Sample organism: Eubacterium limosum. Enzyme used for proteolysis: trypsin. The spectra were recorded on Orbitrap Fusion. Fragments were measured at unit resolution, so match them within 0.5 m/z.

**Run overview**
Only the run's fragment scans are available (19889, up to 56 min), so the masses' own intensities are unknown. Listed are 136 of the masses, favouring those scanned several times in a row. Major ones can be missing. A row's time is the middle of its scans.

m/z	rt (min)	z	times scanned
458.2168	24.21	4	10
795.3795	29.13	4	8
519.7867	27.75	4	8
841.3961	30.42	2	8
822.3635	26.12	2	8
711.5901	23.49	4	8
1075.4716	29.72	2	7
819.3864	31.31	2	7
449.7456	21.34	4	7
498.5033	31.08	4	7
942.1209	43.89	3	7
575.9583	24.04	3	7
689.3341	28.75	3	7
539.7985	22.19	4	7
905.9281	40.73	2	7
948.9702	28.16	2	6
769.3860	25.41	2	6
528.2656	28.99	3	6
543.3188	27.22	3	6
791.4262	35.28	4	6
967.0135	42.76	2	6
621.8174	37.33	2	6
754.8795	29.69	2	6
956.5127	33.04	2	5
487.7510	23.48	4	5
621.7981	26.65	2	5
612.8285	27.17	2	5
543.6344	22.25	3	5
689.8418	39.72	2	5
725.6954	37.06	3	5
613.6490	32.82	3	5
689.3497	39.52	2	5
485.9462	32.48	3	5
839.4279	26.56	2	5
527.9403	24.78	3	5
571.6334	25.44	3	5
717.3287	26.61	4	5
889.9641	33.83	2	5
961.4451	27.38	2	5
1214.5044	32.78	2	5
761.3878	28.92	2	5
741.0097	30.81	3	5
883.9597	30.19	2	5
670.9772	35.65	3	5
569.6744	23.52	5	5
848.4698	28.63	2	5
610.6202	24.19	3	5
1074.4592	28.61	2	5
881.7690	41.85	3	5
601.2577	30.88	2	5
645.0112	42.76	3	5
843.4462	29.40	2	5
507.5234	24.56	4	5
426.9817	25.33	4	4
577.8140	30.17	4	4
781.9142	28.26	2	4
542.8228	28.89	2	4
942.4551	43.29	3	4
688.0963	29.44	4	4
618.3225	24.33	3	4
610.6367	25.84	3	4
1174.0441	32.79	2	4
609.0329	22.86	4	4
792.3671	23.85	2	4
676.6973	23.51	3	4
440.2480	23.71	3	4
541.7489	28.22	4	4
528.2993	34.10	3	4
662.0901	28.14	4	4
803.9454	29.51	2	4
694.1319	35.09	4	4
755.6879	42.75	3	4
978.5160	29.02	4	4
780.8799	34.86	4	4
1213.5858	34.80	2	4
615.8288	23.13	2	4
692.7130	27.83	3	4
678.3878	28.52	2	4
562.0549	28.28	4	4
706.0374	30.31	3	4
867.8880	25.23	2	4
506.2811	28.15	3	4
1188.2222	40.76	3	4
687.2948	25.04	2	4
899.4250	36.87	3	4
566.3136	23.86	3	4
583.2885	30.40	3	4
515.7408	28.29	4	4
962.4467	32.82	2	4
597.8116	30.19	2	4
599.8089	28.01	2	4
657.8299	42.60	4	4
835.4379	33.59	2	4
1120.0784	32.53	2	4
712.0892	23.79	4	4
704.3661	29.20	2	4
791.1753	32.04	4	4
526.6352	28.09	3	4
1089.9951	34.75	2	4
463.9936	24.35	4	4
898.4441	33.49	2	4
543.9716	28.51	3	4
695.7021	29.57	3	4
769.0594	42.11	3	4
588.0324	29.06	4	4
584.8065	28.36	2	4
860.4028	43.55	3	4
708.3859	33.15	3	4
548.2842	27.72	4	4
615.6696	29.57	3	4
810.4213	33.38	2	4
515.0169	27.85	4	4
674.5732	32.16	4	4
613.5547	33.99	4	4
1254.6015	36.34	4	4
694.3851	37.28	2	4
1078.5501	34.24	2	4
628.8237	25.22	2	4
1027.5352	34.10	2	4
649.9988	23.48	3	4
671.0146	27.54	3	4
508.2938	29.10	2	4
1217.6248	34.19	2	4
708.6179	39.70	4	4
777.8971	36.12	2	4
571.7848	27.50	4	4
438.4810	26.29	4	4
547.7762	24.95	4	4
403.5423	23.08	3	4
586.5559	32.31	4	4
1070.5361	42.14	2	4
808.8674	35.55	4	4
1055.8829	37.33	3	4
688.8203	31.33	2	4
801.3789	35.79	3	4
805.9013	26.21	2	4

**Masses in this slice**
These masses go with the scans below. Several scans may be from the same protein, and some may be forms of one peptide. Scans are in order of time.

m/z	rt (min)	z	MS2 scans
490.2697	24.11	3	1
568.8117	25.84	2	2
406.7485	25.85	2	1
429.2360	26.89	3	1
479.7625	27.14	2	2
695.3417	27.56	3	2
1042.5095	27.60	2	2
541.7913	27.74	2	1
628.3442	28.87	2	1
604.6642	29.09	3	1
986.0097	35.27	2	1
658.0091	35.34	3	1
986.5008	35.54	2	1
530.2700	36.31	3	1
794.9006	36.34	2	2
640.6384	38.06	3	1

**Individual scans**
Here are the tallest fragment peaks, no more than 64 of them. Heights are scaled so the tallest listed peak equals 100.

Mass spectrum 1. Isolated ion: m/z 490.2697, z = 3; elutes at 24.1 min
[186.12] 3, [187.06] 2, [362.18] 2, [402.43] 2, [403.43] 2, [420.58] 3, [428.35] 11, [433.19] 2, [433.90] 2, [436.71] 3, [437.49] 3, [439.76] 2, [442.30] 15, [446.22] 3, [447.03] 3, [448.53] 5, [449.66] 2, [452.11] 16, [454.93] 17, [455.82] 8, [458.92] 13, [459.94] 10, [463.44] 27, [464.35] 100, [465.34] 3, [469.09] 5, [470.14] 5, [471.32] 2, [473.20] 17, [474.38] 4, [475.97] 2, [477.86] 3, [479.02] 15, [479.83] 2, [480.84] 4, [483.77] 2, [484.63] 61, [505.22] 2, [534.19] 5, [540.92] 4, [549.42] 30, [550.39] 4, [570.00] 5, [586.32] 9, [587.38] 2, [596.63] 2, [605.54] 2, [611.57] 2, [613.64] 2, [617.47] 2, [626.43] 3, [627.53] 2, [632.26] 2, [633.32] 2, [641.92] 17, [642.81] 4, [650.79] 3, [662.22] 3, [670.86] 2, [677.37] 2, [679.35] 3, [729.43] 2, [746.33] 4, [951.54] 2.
Best candidate: DAGKPYNHLAALAK [99%]
Protein: Acyl-CoA dehydrogenase (acdA_1, A0A6N2YP58)
Ions assigned: y5 (473.20), y6 (586.32), y7(2+) (362.18), y10(2+) (549.42), y12(2+) (641.92), y12(3+) (428.35), y13(2+) (677.37), b5 (469.09), b7 (746.33), b8(2+) (442.30), b10(2+) (534.19), b11(2+) (570.00), b12(2+) (626.43), b5-NH3 or y13(3+) (452.11), precursor-H2O(3+) (484.63), y5 13C (474.38), y6 13C (587.38)

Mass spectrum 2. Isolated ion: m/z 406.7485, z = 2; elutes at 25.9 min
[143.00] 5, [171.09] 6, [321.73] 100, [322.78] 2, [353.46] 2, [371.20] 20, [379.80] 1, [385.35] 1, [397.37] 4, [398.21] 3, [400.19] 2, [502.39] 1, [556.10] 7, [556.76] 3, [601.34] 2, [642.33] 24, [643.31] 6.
Best candidate: GLPVEGLK [60%]
Protein: Acyl-CoA dehydrogenase (acdA_1, A0A6N2YP58), if the peptide is right
Ions assigned: y6 (642.33), y6(2+) (321.73), b2 (171.09), a2 (143.00), y6 13C (643.31)

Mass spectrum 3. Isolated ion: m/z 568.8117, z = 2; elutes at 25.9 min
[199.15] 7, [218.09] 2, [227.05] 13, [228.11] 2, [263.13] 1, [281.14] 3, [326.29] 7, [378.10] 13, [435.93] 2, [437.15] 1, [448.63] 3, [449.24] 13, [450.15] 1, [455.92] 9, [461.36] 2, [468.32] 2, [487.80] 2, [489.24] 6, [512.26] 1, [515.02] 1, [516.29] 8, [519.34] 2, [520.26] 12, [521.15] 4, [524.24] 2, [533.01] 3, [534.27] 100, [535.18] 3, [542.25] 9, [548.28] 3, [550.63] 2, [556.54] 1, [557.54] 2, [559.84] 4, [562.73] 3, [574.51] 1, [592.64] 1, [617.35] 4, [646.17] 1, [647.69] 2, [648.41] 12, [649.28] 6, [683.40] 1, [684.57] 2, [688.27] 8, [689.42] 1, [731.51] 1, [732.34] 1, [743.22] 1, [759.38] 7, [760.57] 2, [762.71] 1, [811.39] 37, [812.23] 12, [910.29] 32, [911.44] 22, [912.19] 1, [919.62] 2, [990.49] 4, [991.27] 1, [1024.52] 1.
Best candidate: LLVYQAAC(+57.02)AK [99%]
Protein: Acyl-CoA dehydrogenase (acdA_1, A0A6N2YP58)
Ions assigned: y3 (378.10), y4 (449.24), y5 (520.26), y6 (648.41), y7 (811.39), y8 (910.29), y8(2+) (455.92), b2 (227.05), b3 (326.29), b4 (489.24), b5 (617.35), b6 (688.27), b7 (759.38), b8 (919.62), b9 (990.49), a2 (199.15), a4 (461.36), precursor-H2O(2+) (559.84), y4 13C (450.15), y5 13C (521.15), y6 13C (649.28), b6 13C (689.42), b7 13C (760.57), y7 13C (812.23), y8 13C (911.44)

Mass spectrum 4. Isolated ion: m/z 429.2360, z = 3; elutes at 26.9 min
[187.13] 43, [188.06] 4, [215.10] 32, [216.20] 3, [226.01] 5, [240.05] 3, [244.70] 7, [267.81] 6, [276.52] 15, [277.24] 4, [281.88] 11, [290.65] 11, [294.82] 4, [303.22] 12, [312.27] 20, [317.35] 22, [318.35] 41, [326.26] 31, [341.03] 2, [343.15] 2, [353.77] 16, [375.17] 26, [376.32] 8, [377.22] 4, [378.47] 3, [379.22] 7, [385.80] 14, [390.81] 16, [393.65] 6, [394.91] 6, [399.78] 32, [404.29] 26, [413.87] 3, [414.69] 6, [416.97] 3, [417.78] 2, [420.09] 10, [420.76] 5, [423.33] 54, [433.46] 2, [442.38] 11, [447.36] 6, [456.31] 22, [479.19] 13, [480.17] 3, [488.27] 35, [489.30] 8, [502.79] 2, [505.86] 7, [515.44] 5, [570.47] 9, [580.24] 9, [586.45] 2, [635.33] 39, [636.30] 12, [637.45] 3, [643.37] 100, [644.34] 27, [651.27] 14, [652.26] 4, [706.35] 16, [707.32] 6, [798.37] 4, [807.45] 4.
Best candidate: GNHGITAFIVEK [99%]
Protein: Acyl-CoA dehydrogenase (acdA_1, A0A6N2YP58)
Ions assigned: y3 (375.17), y4 (488.27), y5 (635.33), y5(2+) (318.35), y6 (706.35), y6(2+) (353.77), y7 (807.45), y7(2+) (404.29), b5 (479.19), b5(2+) (240.05), b6 (580.24), b6(2+) (290.65), b7 (651.27), b7(2+) (326.26), b8 (798.37), b8(2+) (399.78), b9(2+) (456.31), b10(2+) (505.86), b11(2+) (570.47), b7-H2O(2+) (317.35), b8-H2O(2+) (390.81), precursor-H2O(3+) (423.33), y3 13C (376.32), b5 13C (480.17), y5 13C (636.30), b7 13C (652.26), y6 13C (707.32)

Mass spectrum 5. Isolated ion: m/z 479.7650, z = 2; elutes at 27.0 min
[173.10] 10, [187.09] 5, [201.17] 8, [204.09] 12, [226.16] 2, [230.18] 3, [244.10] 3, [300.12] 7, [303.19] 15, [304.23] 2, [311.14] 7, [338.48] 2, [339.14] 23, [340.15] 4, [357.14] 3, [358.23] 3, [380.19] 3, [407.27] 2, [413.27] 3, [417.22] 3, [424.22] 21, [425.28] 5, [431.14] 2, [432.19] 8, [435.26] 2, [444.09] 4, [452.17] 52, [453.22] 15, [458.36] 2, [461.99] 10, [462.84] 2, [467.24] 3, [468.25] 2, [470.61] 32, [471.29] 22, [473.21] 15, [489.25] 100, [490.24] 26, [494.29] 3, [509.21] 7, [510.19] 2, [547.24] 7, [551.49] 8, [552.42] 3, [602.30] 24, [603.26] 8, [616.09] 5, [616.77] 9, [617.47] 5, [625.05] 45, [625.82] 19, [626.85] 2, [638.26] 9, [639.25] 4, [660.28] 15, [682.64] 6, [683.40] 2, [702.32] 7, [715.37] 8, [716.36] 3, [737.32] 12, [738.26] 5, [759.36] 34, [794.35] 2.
Best candidate: ENLLGEVGK [99%]
Protein: Acyl-CoA dehydrogenase (acdA_1, A0A6N2YP58)
Ions assigned: y2 (204.09), y3 (303.19), y4 (432.19), y5 (489.25), y6 (602.30), y7 (715.37), b2 (244.10), b3 (357.14), y2-NH3 (187.09), b3-H2O (339.14), b4-H2O (452.17), b5-H2O (509.21), b6-H2O (638.26), b7-H2O (737.32), b8-H2O (794.35), precursor-H2O(2+) (470.61), y5 13C (490.24), y6 13C (603.26), y7 13C (716.36)

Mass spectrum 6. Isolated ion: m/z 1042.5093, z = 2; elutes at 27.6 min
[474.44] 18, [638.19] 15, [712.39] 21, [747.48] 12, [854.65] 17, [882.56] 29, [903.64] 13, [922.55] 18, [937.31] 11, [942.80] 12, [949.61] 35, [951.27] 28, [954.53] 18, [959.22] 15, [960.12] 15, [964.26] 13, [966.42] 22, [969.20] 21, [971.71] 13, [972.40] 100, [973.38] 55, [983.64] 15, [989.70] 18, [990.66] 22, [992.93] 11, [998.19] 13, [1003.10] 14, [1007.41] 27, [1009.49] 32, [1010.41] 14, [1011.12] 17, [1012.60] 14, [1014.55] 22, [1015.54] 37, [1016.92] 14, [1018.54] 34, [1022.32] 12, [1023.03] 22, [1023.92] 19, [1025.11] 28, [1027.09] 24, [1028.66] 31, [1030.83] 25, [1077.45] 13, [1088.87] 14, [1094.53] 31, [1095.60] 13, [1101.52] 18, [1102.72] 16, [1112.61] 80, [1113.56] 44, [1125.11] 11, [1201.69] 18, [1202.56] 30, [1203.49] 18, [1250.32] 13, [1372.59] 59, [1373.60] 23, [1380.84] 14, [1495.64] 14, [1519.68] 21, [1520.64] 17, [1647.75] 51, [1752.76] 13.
Best candidate: GEHLGAFGLTEPGAGTDAAGQK [99%]
Protein: Acyl-CoA dehydrogenase (acdA_1, A0A6N2YP58)
Ions assigned: y11 (972.40), y12 (1101.52), y13 (1202.56), y15 (1372.59), y16 (1519.68), y18 (1647.75), y20(2+) (949.61), b7 (712.39), b11 (1112.61), b16 (1495.64), b19 (1752.76), b11-H2O (1094.53), y11 13C (973.38), b11-H2O 13C (1095.60), y12 13C (1102.72), b11 13C (1113.56), y13 13C (1203.49), y15 13C (1373.60), y16 13C (1520.64)

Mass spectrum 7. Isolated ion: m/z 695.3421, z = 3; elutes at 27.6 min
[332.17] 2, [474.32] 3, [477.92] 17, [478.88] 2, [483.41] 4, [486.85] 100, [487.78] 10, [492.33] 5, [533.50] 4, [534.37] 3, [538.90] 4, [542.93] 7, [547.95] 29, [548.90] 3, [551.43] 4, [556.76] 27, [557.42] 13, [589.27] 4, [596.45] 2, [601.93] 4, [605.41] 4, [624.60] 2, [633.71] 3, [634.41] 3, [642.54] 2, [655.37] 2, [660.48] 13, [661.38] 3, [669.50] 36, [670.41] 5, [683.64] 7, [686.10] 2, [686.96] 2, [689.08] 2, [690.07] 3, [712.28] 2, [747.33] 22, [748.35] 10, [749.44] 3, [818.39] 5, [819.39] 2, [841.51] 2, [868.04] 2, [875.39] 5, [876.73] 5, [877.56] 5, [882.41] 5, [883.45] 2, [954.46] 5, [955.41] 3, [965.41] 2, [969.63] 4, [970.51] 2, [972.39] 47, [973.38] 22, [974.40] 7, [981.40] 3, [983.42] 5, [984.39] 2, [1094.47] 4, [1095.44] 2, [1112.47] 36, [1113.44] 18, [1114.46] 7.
Same neutral mass as scan 6, at another charge and at about the same time. Recurring here: that scan's b7, b11 and y11.
Best candidate: GEHLGAFGLTEPGAGTDAAGQK [99%]
Protein: Acyl-CoA dehydrogenase (acdA_1, A0A6N2YP58)
Ions assigned: y3 (332.17), y5 (474.32), y6 (589.27), y8 (747.33), y9 (818.39), y10 (875.39), y11 (972.39), y11(2+) (486.85), y12(2+) (551.43), y13(2+) (601.93), y15(2+) (686.96), b7 (712.28), b9 (882.41), b10 (983.42), b10(2+) (492.33), b11 (1112.47), b11(2+) (556.76), b12(2+) (605.41), b14(2+) (669.50), b18(2+) (841.51), b21(2+) (969.63), y11-H2O (954.46), y11-H2O(2+) (477.92), b10-H2O (965.41), b11-H2O (1094.47), b11-H2O(2+) (547.95), b14-H2O(2+) (660.48), y9 13C (819.39), b9 13C (883.45), y11 13C (973.38), b10 13C (984.39), b11-H2O 13C (1095.44), b11 13C (1113.44)

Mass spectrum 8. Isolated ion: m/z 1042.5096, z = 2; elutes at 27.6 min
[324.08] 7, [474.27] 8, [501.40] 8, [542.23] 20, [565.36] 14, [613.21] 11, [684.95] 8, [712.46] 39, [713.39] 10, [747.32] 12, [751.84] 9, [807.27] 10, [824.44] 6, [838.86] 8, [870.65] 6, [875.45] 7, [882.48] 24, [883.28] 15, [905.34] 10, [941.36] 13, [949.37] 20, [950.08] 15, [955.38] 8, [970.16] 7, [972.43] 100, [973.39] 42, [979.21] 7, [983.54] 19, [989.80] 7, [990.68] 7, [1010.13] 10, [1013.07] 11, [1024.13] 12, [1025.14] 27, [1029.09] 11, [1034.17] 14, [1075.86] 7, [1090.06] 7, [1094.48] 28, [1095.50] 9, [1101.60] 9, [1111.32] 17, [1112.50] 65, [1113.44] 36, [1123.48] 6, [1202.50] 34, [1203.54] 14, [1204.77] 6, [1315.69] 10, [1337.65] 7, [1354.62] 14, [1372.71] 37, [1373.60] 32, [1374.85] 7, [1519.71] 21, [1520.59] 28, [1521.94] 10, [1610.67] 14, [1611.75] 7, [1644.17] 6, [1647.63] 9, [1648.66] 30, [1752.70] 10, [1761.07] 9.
Same neutral mass as scan 7, in a different charge state and at about the same time. Shared peaks include scan 7's b7, b9, b10, b11, y5, y8, y10 and y11.
Best candidate: GEHLGAFGLTEPGAGTDAAGQK [99%]
Protein: Acyl-CoA dehydrogenase (acdA_1, A0A6N2YP58)
Ions assigned: y5 (474.27), y8 (747.32), y10 (875.45), y11 (972.43), y12 (1101.60), y13 (1202.50), y14 (1315.69), y15 (1372.71), y16 (1519.71), y18(2+) (824.44), y19 (1761.07), b3 (324.08), b6 (565.36), b7 (712.46), b9 (882.48), b10 (983.54), b11 (1112.50), b14 (1337.65), b17 (1610.67), b19 (1752.70), y12-H2O(2+) (542.23), y15-H2O (1354.62), b11-H2O (1094.48), y11-NH3 or a10 (955.38), b7 13C (713.39), y11 13C (973.39), b11-H2O 13C (1095.50), b11 13C (1113.44), y13 13C (1203.54), y15 13C (1373.60), b17 13C (1611.75)

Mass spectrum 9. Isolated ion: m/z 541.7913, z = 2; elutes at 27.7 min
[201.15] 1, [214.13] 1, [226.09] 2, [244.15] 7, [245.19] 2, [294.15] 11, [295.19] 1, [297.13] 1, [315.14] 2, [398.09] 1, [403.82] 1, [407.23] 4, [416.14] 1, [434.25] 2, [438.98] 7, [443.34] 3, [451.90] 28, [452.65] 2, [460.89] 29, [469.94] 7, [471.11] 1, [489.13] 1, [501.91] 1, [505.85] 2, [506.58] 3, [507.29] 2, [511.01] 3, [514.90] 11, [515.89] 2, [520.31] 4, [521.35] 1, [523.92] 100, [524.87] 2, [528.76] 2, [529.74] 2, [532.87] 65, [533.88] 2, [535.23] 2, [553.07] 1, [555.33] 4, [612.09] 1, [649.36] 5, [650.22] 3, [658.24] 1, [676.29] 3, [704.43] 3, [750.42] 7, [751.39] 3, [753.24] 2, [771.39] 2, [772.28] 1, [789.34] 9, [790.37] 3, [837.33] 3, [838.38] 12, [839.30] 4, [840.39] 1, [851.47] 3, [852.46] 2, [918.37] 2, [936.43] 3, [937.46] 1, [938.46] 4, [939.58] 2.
Best candidate: GSSTTELIFK [99%]
Protein: Acyl-CoA dehydrogenase (acdA_1, A0A6N2YP58)
Ions assigned: y2 (294.15), y3 (407.23), y4 (520.31), y5 (649.36), y6 (750.42), y7 (851.47), y8 (938.46), b7 (676.29), b8 (789.34), b9 (936.43), y8-H2O(2+) (460.89), b4-H2O (315.14), precursor-H2O(2+) (532.87), y4 13C (521.35), y5 13C (650.22), y6 13C (751.39), b8 13C (790.37), b9 13C (937.46), y8 13C (939.58)

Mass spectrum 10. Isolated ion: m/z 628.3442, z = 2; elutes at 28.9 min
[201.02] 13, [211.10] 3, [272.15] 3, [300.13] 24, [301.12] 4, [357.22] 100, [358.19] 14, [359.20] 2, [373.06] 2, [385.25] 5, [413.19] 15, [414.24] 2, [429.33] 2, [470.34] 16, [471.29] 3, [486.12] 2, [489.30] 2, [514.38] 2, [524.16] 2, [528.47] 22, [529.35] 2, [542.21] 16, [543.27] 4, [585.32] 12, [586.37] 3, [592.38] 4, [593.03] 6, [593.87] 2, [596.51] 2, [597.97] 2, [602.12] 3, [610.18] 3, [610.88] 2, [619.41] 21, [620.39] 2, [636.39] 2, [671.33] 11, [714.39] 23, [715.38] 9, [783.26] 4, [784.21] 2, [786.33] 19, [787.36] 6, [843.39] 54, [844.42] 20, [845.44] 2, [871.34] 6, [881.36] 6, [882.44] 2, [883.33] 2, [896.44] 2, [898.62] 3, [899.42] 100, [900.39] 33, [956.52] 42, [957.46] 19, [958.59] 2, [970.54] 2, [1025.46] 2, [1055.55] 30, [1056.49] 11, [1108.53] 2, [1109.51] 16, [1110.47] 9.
Best candidate: AEVIEEDIPIK [99%]
Protein: Acyl-CoA dehydrogenase (acdA_1, A0A6N2YP58)
Ions assigned: y3 (357.22), y4 (470.34), y5 (585.32), y6 (714.39), y7 (843.39), y8 (956.52), y9 (1055.55), y9(2+) (528.47), y10(2+) (593.03), b2 (201.02), b3 (300.13), b4 (413.19), b5 (542.21), b6 (671.33), b7 (786.33), b8 (899.42), b10 (1109.51), b5-H2O (524.16), b8-H2O (881.36), a3 (272.15), a4 (385.25), a8 (871.34), precursor-H2O(2+) (619.41), y3 13C (358.19), b4 13C (414.24), y4 13C (471.29), b5 13C (543.27), y5 13C (586.37), y6 13C (715.38), b7 13C (787.36), y7 13C (844.42), b8-H2O 13C (882.44), b8 13C (900.39), y8 13C (957.46), y9 13C (1056.49), b10 13C (1110.47)

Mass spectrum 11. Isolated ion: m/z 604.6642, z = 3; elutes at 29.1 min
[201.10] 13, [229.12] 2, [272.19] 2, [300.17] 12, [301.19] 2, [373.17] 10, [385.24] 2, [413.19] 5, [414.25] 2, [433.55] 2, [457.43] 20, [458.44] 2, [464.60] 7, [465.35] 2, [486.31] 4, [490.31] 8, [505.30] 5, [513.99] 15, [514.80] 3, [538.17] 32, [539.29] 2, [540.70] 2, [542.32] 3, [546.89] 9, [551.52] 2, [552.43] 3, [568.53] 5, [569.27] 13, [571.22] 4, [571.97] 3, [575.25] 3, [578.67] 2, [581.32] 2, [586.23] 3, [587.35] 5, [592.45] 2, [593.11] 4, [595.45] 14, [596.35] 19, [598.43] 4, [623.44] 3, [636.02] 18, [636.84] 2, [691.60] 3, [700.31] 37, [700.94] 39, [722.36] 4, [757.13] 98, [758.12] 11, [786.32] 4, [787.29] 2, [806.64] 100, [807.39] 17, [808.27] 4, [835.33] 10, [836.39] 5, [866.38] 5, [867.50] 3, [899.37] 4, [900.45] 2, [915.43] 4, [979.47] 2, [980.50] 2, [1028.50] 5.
Relative to scan 10, this peptide measures about 556.30 Da heavier. The peaks in common include scan 10's b2, b3, b4, b5, b7 and b8. Shifted by that mass, divided by the ion's charge: scan 10's y9(2+) to 806.64 (y14(2+) here).
Best candidate: AEVIEEDIPIKESALR [99%]
Protein: Acyl-CoA dehydrogenase (acdA_1, A0A6N2YP58)
Ions assigned: y5 (575.25), y8(2+) (457.43), y9(2+) (513.99), y11(2+) (636.02), y12(2+) (700.31), y13(2+) (757.13), y14(2+) (806.64), y14(3+) (538.17), b2 (201.10), b3 (300.17), b4 (413.19), b5 (542.32), b7 (786.32), b8 (899.37), a3 (272.19), b4 13C (414.25), b7 13C (787.29), b8 13C (900.45)

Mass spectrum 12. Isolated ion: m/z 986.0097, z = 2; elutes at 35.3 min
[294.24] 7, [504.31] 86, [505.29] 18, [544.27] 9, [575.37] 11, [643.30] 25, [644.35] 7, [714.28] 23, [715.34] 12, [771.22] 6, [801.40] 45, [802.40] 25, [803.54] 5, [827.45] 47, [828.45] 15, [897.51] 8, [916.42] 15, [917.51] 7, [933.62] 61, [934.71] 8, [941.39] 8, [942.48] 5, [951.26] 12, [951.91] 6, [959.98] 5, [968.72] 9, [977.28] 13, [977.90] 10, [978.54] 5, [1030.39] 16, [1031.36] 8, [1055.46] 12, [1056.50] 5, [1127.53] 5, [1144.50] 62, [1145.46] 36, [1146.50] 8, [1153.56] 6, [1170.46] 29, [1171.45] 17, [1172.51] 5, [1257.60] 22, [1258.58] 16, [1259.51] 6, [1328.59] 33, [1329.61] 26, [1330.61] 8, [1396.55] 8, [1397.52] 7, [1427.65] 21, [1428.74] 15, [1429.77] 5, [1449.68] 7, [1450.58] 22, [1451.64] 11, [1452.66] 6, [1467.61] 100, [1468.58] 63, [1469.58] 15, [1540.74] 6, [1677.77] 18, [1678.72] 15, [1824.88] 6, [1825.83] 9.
Best candidate: DSDIIVAINNDPEAPIFK [99%]
Protein: Acyl-CoA dehydrogenase (acdA_1, A0A6N2YP58)
Ions assigned: y2 (294.24), y4 (504.31), y5 (575.37), y7 (801.40), y8 (916.42), y9 (1030.39), y10 (1144.50), y11 (1257.60), y12 (1328.59), y13 (1427.65), y14 (1540.74), b5 (544.27), b6 (643.30), b7 (714.28), b9 (941.39), b10 (1055.46), b11 (1170.46), b13 (1396.55), b14 (1467.61), b16 (1677.77), b17 (1824.88), y10-NH3 (1127.53), b11-NH3 (1153.56), b14-H2O (1449.68), b14-NH3 (1450.58), b8 or y15(2+) (827.45), precursor-H2O(2+) (977.28), precursor-NH3(2+) (977.90), y4 13C (505.29), b6 13C (644.35), b7 13C (715.34), y7 13C (802.40), y8 13C (917.51), b9 13C (942.48), y9 13C (1031.36), b10 13C (1056.50), y10 13C (1145.46), b11 13C (1171.45), y11 13C (1258.58), y12 13C (1329.61), b13 13C (1397.52), y13 13C (1428.74), b14-NH3 13C (1451.64), b14 13C (1468.58), b16 13C (1678.72)

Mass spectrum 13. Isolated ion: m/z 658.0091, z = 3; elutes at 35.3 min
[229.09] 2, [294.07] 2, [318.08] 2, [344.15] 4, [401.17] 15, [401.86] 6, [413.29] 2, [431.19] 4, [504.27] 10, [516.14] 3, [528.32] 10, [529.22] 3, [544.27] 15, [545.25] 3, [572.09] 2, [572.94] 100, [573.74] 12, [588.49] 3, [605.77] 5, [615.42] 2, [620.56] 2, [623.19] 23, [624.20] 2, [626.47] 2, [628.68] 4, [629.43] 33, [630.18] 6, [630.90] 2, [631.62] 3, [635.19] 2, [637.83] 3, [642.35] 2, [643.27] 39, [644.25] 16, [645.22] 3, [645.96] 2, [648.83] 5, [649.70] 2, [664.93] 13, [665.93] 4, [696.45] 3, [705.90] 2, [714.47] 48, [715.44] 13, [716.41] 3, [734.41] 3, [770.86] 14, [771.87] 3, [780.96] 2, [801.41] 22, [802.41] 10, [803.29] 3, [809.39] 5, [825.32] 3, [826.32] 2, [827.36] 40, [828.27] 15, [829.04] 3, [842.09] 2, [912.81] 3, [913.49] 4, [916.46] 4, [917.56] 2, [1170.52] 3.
Best candidate: DSDIIVAINNDPEAPIFK selected as M+1 [99%]
Protein: Acyl-CoA dehydrogenase (acdA_1, A0A6N2YP58)
Ions assigned: y2 (294.07), y4 (504.27), y7 (801.41), y7(2+) (401.17), y8 (916.46), y10(2+) (572.94), y11(2+) (629.43), y12(2+) (664.93), y13(2+) (714.47), y14(2+) (770.86), b3 (318.08), b4 (431.19), b5 (544.27), b6 (643.27), b10(2+) (528.32), b11 (1170.52), b14(2+) (734.41), b8-H2O (809.39), b8 or y15(2+) (827.36), b5 13C (545.25), b6 13C (644.25), y7 13C (802.41), y8 13C (917.56)

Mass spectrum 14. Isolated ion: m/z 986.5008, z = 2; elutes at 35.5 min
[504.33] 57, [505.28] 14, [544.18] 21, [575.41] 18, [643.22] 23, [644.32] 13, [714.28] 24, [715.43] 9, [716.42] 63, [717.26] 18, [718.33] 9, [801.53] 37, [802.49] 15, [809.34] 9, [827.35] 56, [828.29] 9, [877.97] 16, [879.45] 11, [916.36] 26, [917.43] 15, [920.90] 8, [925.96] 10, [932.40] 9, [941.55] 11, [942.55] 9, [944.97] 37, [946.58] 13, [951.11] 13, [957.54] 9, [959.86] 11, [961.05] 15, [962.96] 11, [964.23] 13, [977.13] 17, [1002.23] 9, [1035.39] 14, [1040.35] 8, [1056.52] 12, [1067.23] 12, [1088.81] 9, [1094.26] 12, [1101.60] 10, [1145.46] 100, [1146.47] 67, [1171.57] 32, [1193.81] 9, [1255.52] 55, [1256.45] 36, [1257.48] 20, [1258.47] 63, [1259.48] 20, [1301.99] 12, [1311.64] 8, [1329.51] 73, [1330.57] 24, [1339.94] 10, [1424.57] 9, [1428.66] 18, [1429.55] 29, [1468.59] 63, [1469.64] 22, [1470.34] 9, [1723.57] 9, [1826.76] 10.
Against scan 12, the neutral mass is about 0.98 Da heavier. The peaks in common include that scan's b5, b6, b7, b9, y4, y5, y7 and y8.
Best candidate: DSDIIVAINN(+0.98)DPEAPIFK [50%] or DSDIIVAIN(+0.98)NDPEAPIFK [45%]
Protein: Acyl-CoA dehydrogenase (acdA_1, A0A6N2YP58)
Ions assigned, assuming the first: y4 (504.33), y5 (575.41), y7 (801.53), y8 (916.36), y10 (1145.46), y11 (1258.47), y12 (1329.51), y13 (1428.66), b5 (544.18), b6 (643.22), b7 (714.28), b8 (827.35), b9 (941.55), b10 (1056.52), b11 (1171.57), b14 (1468.59), b8-H2O (809.34), y4 13C (505.28), b7 13C (715.43), y7 13C (802.49), b8 13C (828.29), y8 13C (917.43), y10 13C (1146.47), y11 13C (1259.48), y12 13C (1330.57), b14 13C (1469.64)

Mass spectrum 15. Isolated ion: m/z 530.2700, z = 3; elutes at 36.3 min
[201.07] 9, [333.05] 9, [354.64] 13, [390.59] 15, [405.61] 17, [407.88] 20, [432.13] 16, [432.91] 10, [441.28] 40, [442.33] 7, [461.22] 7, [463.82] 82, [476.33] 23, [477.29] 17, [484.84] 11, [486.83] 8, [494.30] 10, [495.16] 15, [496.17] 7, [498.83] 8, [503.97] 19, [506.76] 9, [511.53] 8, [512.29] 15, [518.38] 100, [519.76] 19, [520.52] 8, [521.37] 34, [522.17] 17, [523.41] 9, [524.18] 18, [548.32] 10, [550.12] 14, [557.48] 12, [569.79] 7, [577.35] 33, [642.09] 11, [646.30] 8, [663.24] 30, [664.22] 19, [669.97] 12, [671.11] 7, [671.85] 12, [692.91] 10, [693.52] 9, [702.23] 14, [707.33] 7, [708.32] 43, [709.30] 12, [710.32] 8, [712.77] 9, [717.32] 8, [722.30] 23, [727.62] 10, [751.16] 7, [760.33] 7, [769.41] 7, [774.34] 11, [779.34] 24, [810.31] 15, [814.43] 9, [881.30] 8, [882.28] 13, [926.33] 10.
Best candidate: ADTYVIFAMTDITK [99%]
Protein: Acyl-CoA dehydrogenase (acdA_1, A0A6N2YP58)
Ions assigned: y4 (476.33), y5 (577.35), y6 (708.32), y6(2+) (354.64), y7 (779.34), y8 (926.33), y8(2+) (463.82), y10(2+) (569.79), b5 (550.12), b6 (663.24), b7 (810.31), b7(2+) (405.61), b8 (881.30), b8(2+) (441.28), b9(2+) (506.76), b10(2+) (557.48), b13(2+) (722.30), b6-NH3 (646.30), b8-H2O(2+) (432.13), b10-H2O(2+) (548.32), b13-H2O(2+) (712.77), y6 13C (709.30)

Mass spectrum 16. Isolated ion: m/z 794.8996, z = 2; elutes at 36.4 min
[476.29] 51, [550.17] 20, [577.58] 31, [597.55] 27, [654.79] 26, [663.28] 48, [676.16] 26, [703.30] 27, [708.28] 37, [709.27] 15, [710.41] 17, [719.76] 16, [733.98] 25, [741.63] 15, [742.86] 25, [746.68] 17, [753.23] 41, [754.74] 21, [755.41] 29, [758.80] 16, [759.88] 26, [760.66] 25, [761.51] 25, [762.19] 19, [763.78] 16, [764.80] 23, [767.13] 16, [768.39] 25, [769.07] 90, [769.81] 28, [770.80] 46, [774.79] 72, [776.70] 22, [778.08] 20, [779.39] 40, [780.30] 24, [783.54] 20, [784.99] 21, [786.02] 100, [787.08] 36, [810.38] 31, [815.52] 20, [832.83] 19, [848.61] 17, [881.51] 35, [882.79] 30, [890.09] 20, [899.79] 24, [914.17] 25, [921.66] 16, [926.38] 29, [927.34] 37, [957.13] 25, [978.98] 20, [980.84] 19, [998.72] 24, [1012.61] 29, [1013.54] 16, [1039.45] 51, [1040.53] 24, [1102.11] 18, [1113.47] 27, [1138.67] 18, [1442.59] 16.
Same neutral mass as scan 15, in a different charge state and at about the same time. Recurring here: that scan's b6, b7, b8, y4, y5, y6, y7 and y8.
Best candidate: ADTYVIFAMTDITK [99%]
Protein: Acyl-CoA dehydrogenase (acdA_1, A0A6N2YP58)
Ions assigned: y4 (476.29), y5 (577.58), y6 (708.28), y7 (779.39), y8 (926.38), y9 (1039.45), y10 (1138.67), b5 (550.17), b6 (663.28), b7 (810.38), b8 (881.51), b9 (1012.61), b10 (1113.47), b13 (1442.59), precursor-H2O(2+) (786.02), y6 13C (709.27), y7 13C (780.30), b9 13C (1013.54), y9 13C (1040.53)

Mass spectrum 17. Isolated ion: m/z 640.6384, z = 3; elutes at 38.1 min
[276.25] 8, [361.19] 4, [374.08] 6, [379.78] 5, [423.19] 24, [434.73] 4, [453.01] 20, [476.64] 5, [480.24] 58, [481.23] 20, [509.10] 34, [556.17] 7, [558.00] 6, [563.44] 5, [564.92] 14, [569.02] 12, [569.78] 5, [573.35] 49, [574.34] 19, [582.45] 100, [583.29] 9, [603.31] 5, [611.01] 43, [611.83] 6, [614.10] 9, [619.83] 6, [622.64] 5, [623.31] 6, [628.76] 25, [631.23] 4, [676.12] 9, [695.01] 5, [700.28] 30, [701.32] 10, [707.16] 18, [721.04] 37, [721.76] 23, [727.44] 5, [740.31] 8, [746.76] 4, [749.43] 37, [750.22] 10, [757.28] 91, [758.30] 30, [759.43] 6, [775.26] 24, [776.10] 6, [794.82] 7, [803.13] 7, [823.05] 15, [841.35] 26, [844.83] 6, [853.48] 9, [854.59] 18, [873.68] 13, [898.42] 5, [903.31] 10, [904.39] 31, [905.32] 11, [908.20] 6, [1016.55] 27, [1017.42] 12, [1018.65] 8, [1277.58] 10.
Best candidate: DVTC(+57.02)EAVQLFGGYGFTR [99%]
Protein: Acyl-CoA dehydrogenase (acdA_1, A0A6N2YP58)
Ions assigned: y2 (276.25), y3 (423.19), y4 (480.24), y6 (700.28), y7 (757.28), y8 (904.39), y8(2+) (453.01), y10(2+) (573.35), y11(2+) (623.31), y14(2+) (803.13), y15(2+) (853.48), b6 (676.12), b7 (775.26), b8 (903.31), b9 (1016.55), b10(2+) (582.45), b11(2+) (611.01), b12 (1277.58), b13(2+) (721.04), b14(2+) (749.43), b15(2+) (823.05), b16(2+) (873.68), y9(2+) or b9(2+) (509.10), y7-NH3 or b14-H2O(2+) (740.31), y4 13C (481.23), y6 13C (701.32), y7 13C (758.30), b7 13C (776.10), y8 13C (905.32)

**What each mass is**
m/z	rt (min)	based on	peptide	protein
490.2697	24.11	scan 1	DAGKPYNHLAALAK	Acyl-CoA dehydrogenase (A0A6N2YP58)
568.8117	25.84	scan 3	LLVYQAAC(+57.02)AK	Acyl-CoA dehydrogenase (A0A6N2YP58)
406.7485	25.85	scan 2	GLPVEGLK (uncertain)	Acyl-CoA dehydrogenase (A0A6N2YP58), if the peptide is right
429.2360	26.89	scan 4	GNHGITAFIVEK	Acyl-CoA dehydrogenase (A0A6N2YP58)
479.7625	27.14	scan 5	ENLLGEVGK	Acyl-CoA dehydrogenase (A0A6N2YP58)
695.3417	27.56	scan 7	GEHLGAFGLTEPGAGTDAAGQK	Acyl-CoA dehydrogenase (A0A6N2YP58)
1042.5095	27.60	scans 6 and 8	GEHLGAFGLTEPGAGTDAAGQK	Acyl-CoA dehydrogenase (A0A6N2YP58)
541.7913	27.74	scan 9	GSSTTELIFK	Acyl-CoA dehydrogenase (A0A6N2YP58)
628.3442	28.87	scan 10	AEVIEEDIPIK	Acyl-CoA dehydrogenase (A0A6N2YP58)
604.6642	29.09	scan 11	AEVIEEDIPIKESALR	Acyl-CoA dehydrogenase (A0A6N2YP58)
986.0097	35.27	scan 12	DSDIIVAINNDPEAPIFK	Acyl-CoA dehydrogenase (A0A6N2YP58)
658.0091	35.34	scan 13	DSDIIVAINNDPEAPIFK selected as M+1	Acyl-CoA dehydrogenase (A0A6N2YP58)
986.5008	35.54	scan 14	DSDIIVAINN(+0.98)DPEAPIFK (site uncertain)	Acyl-CoA dehydrogenase (A0A6N2YP58)
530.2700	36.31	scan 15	ADTYVIFAMTDITK	Acyl-CoA dehydrogenase (A0A6N2YP58)
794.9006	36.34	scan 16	ADTYVIFAMTDITK	Acyl-CoA dehydrogenase (A0A6N2YP58)
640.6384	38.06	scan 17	DVTC(+57.02)EAVQLFGGYGFTR	Acyl-CoA dehydrogenase (A0A6N2YP58)

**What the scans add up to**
- Scans 1, 3, 4, 5, 6, 7, 8, 9, 10, 11, 12, 13, 14, 15, 16 and 17: 11 peptides of Acyl-CoA dehydrogenase (acdA_1, A0A6N2YP58). These scans cover residues 174-189, 286-303, 516-537, 562-587, 605-614, 621-629, 696-719 and 728-744 of its 779 residues. Scan 2 may belong here too.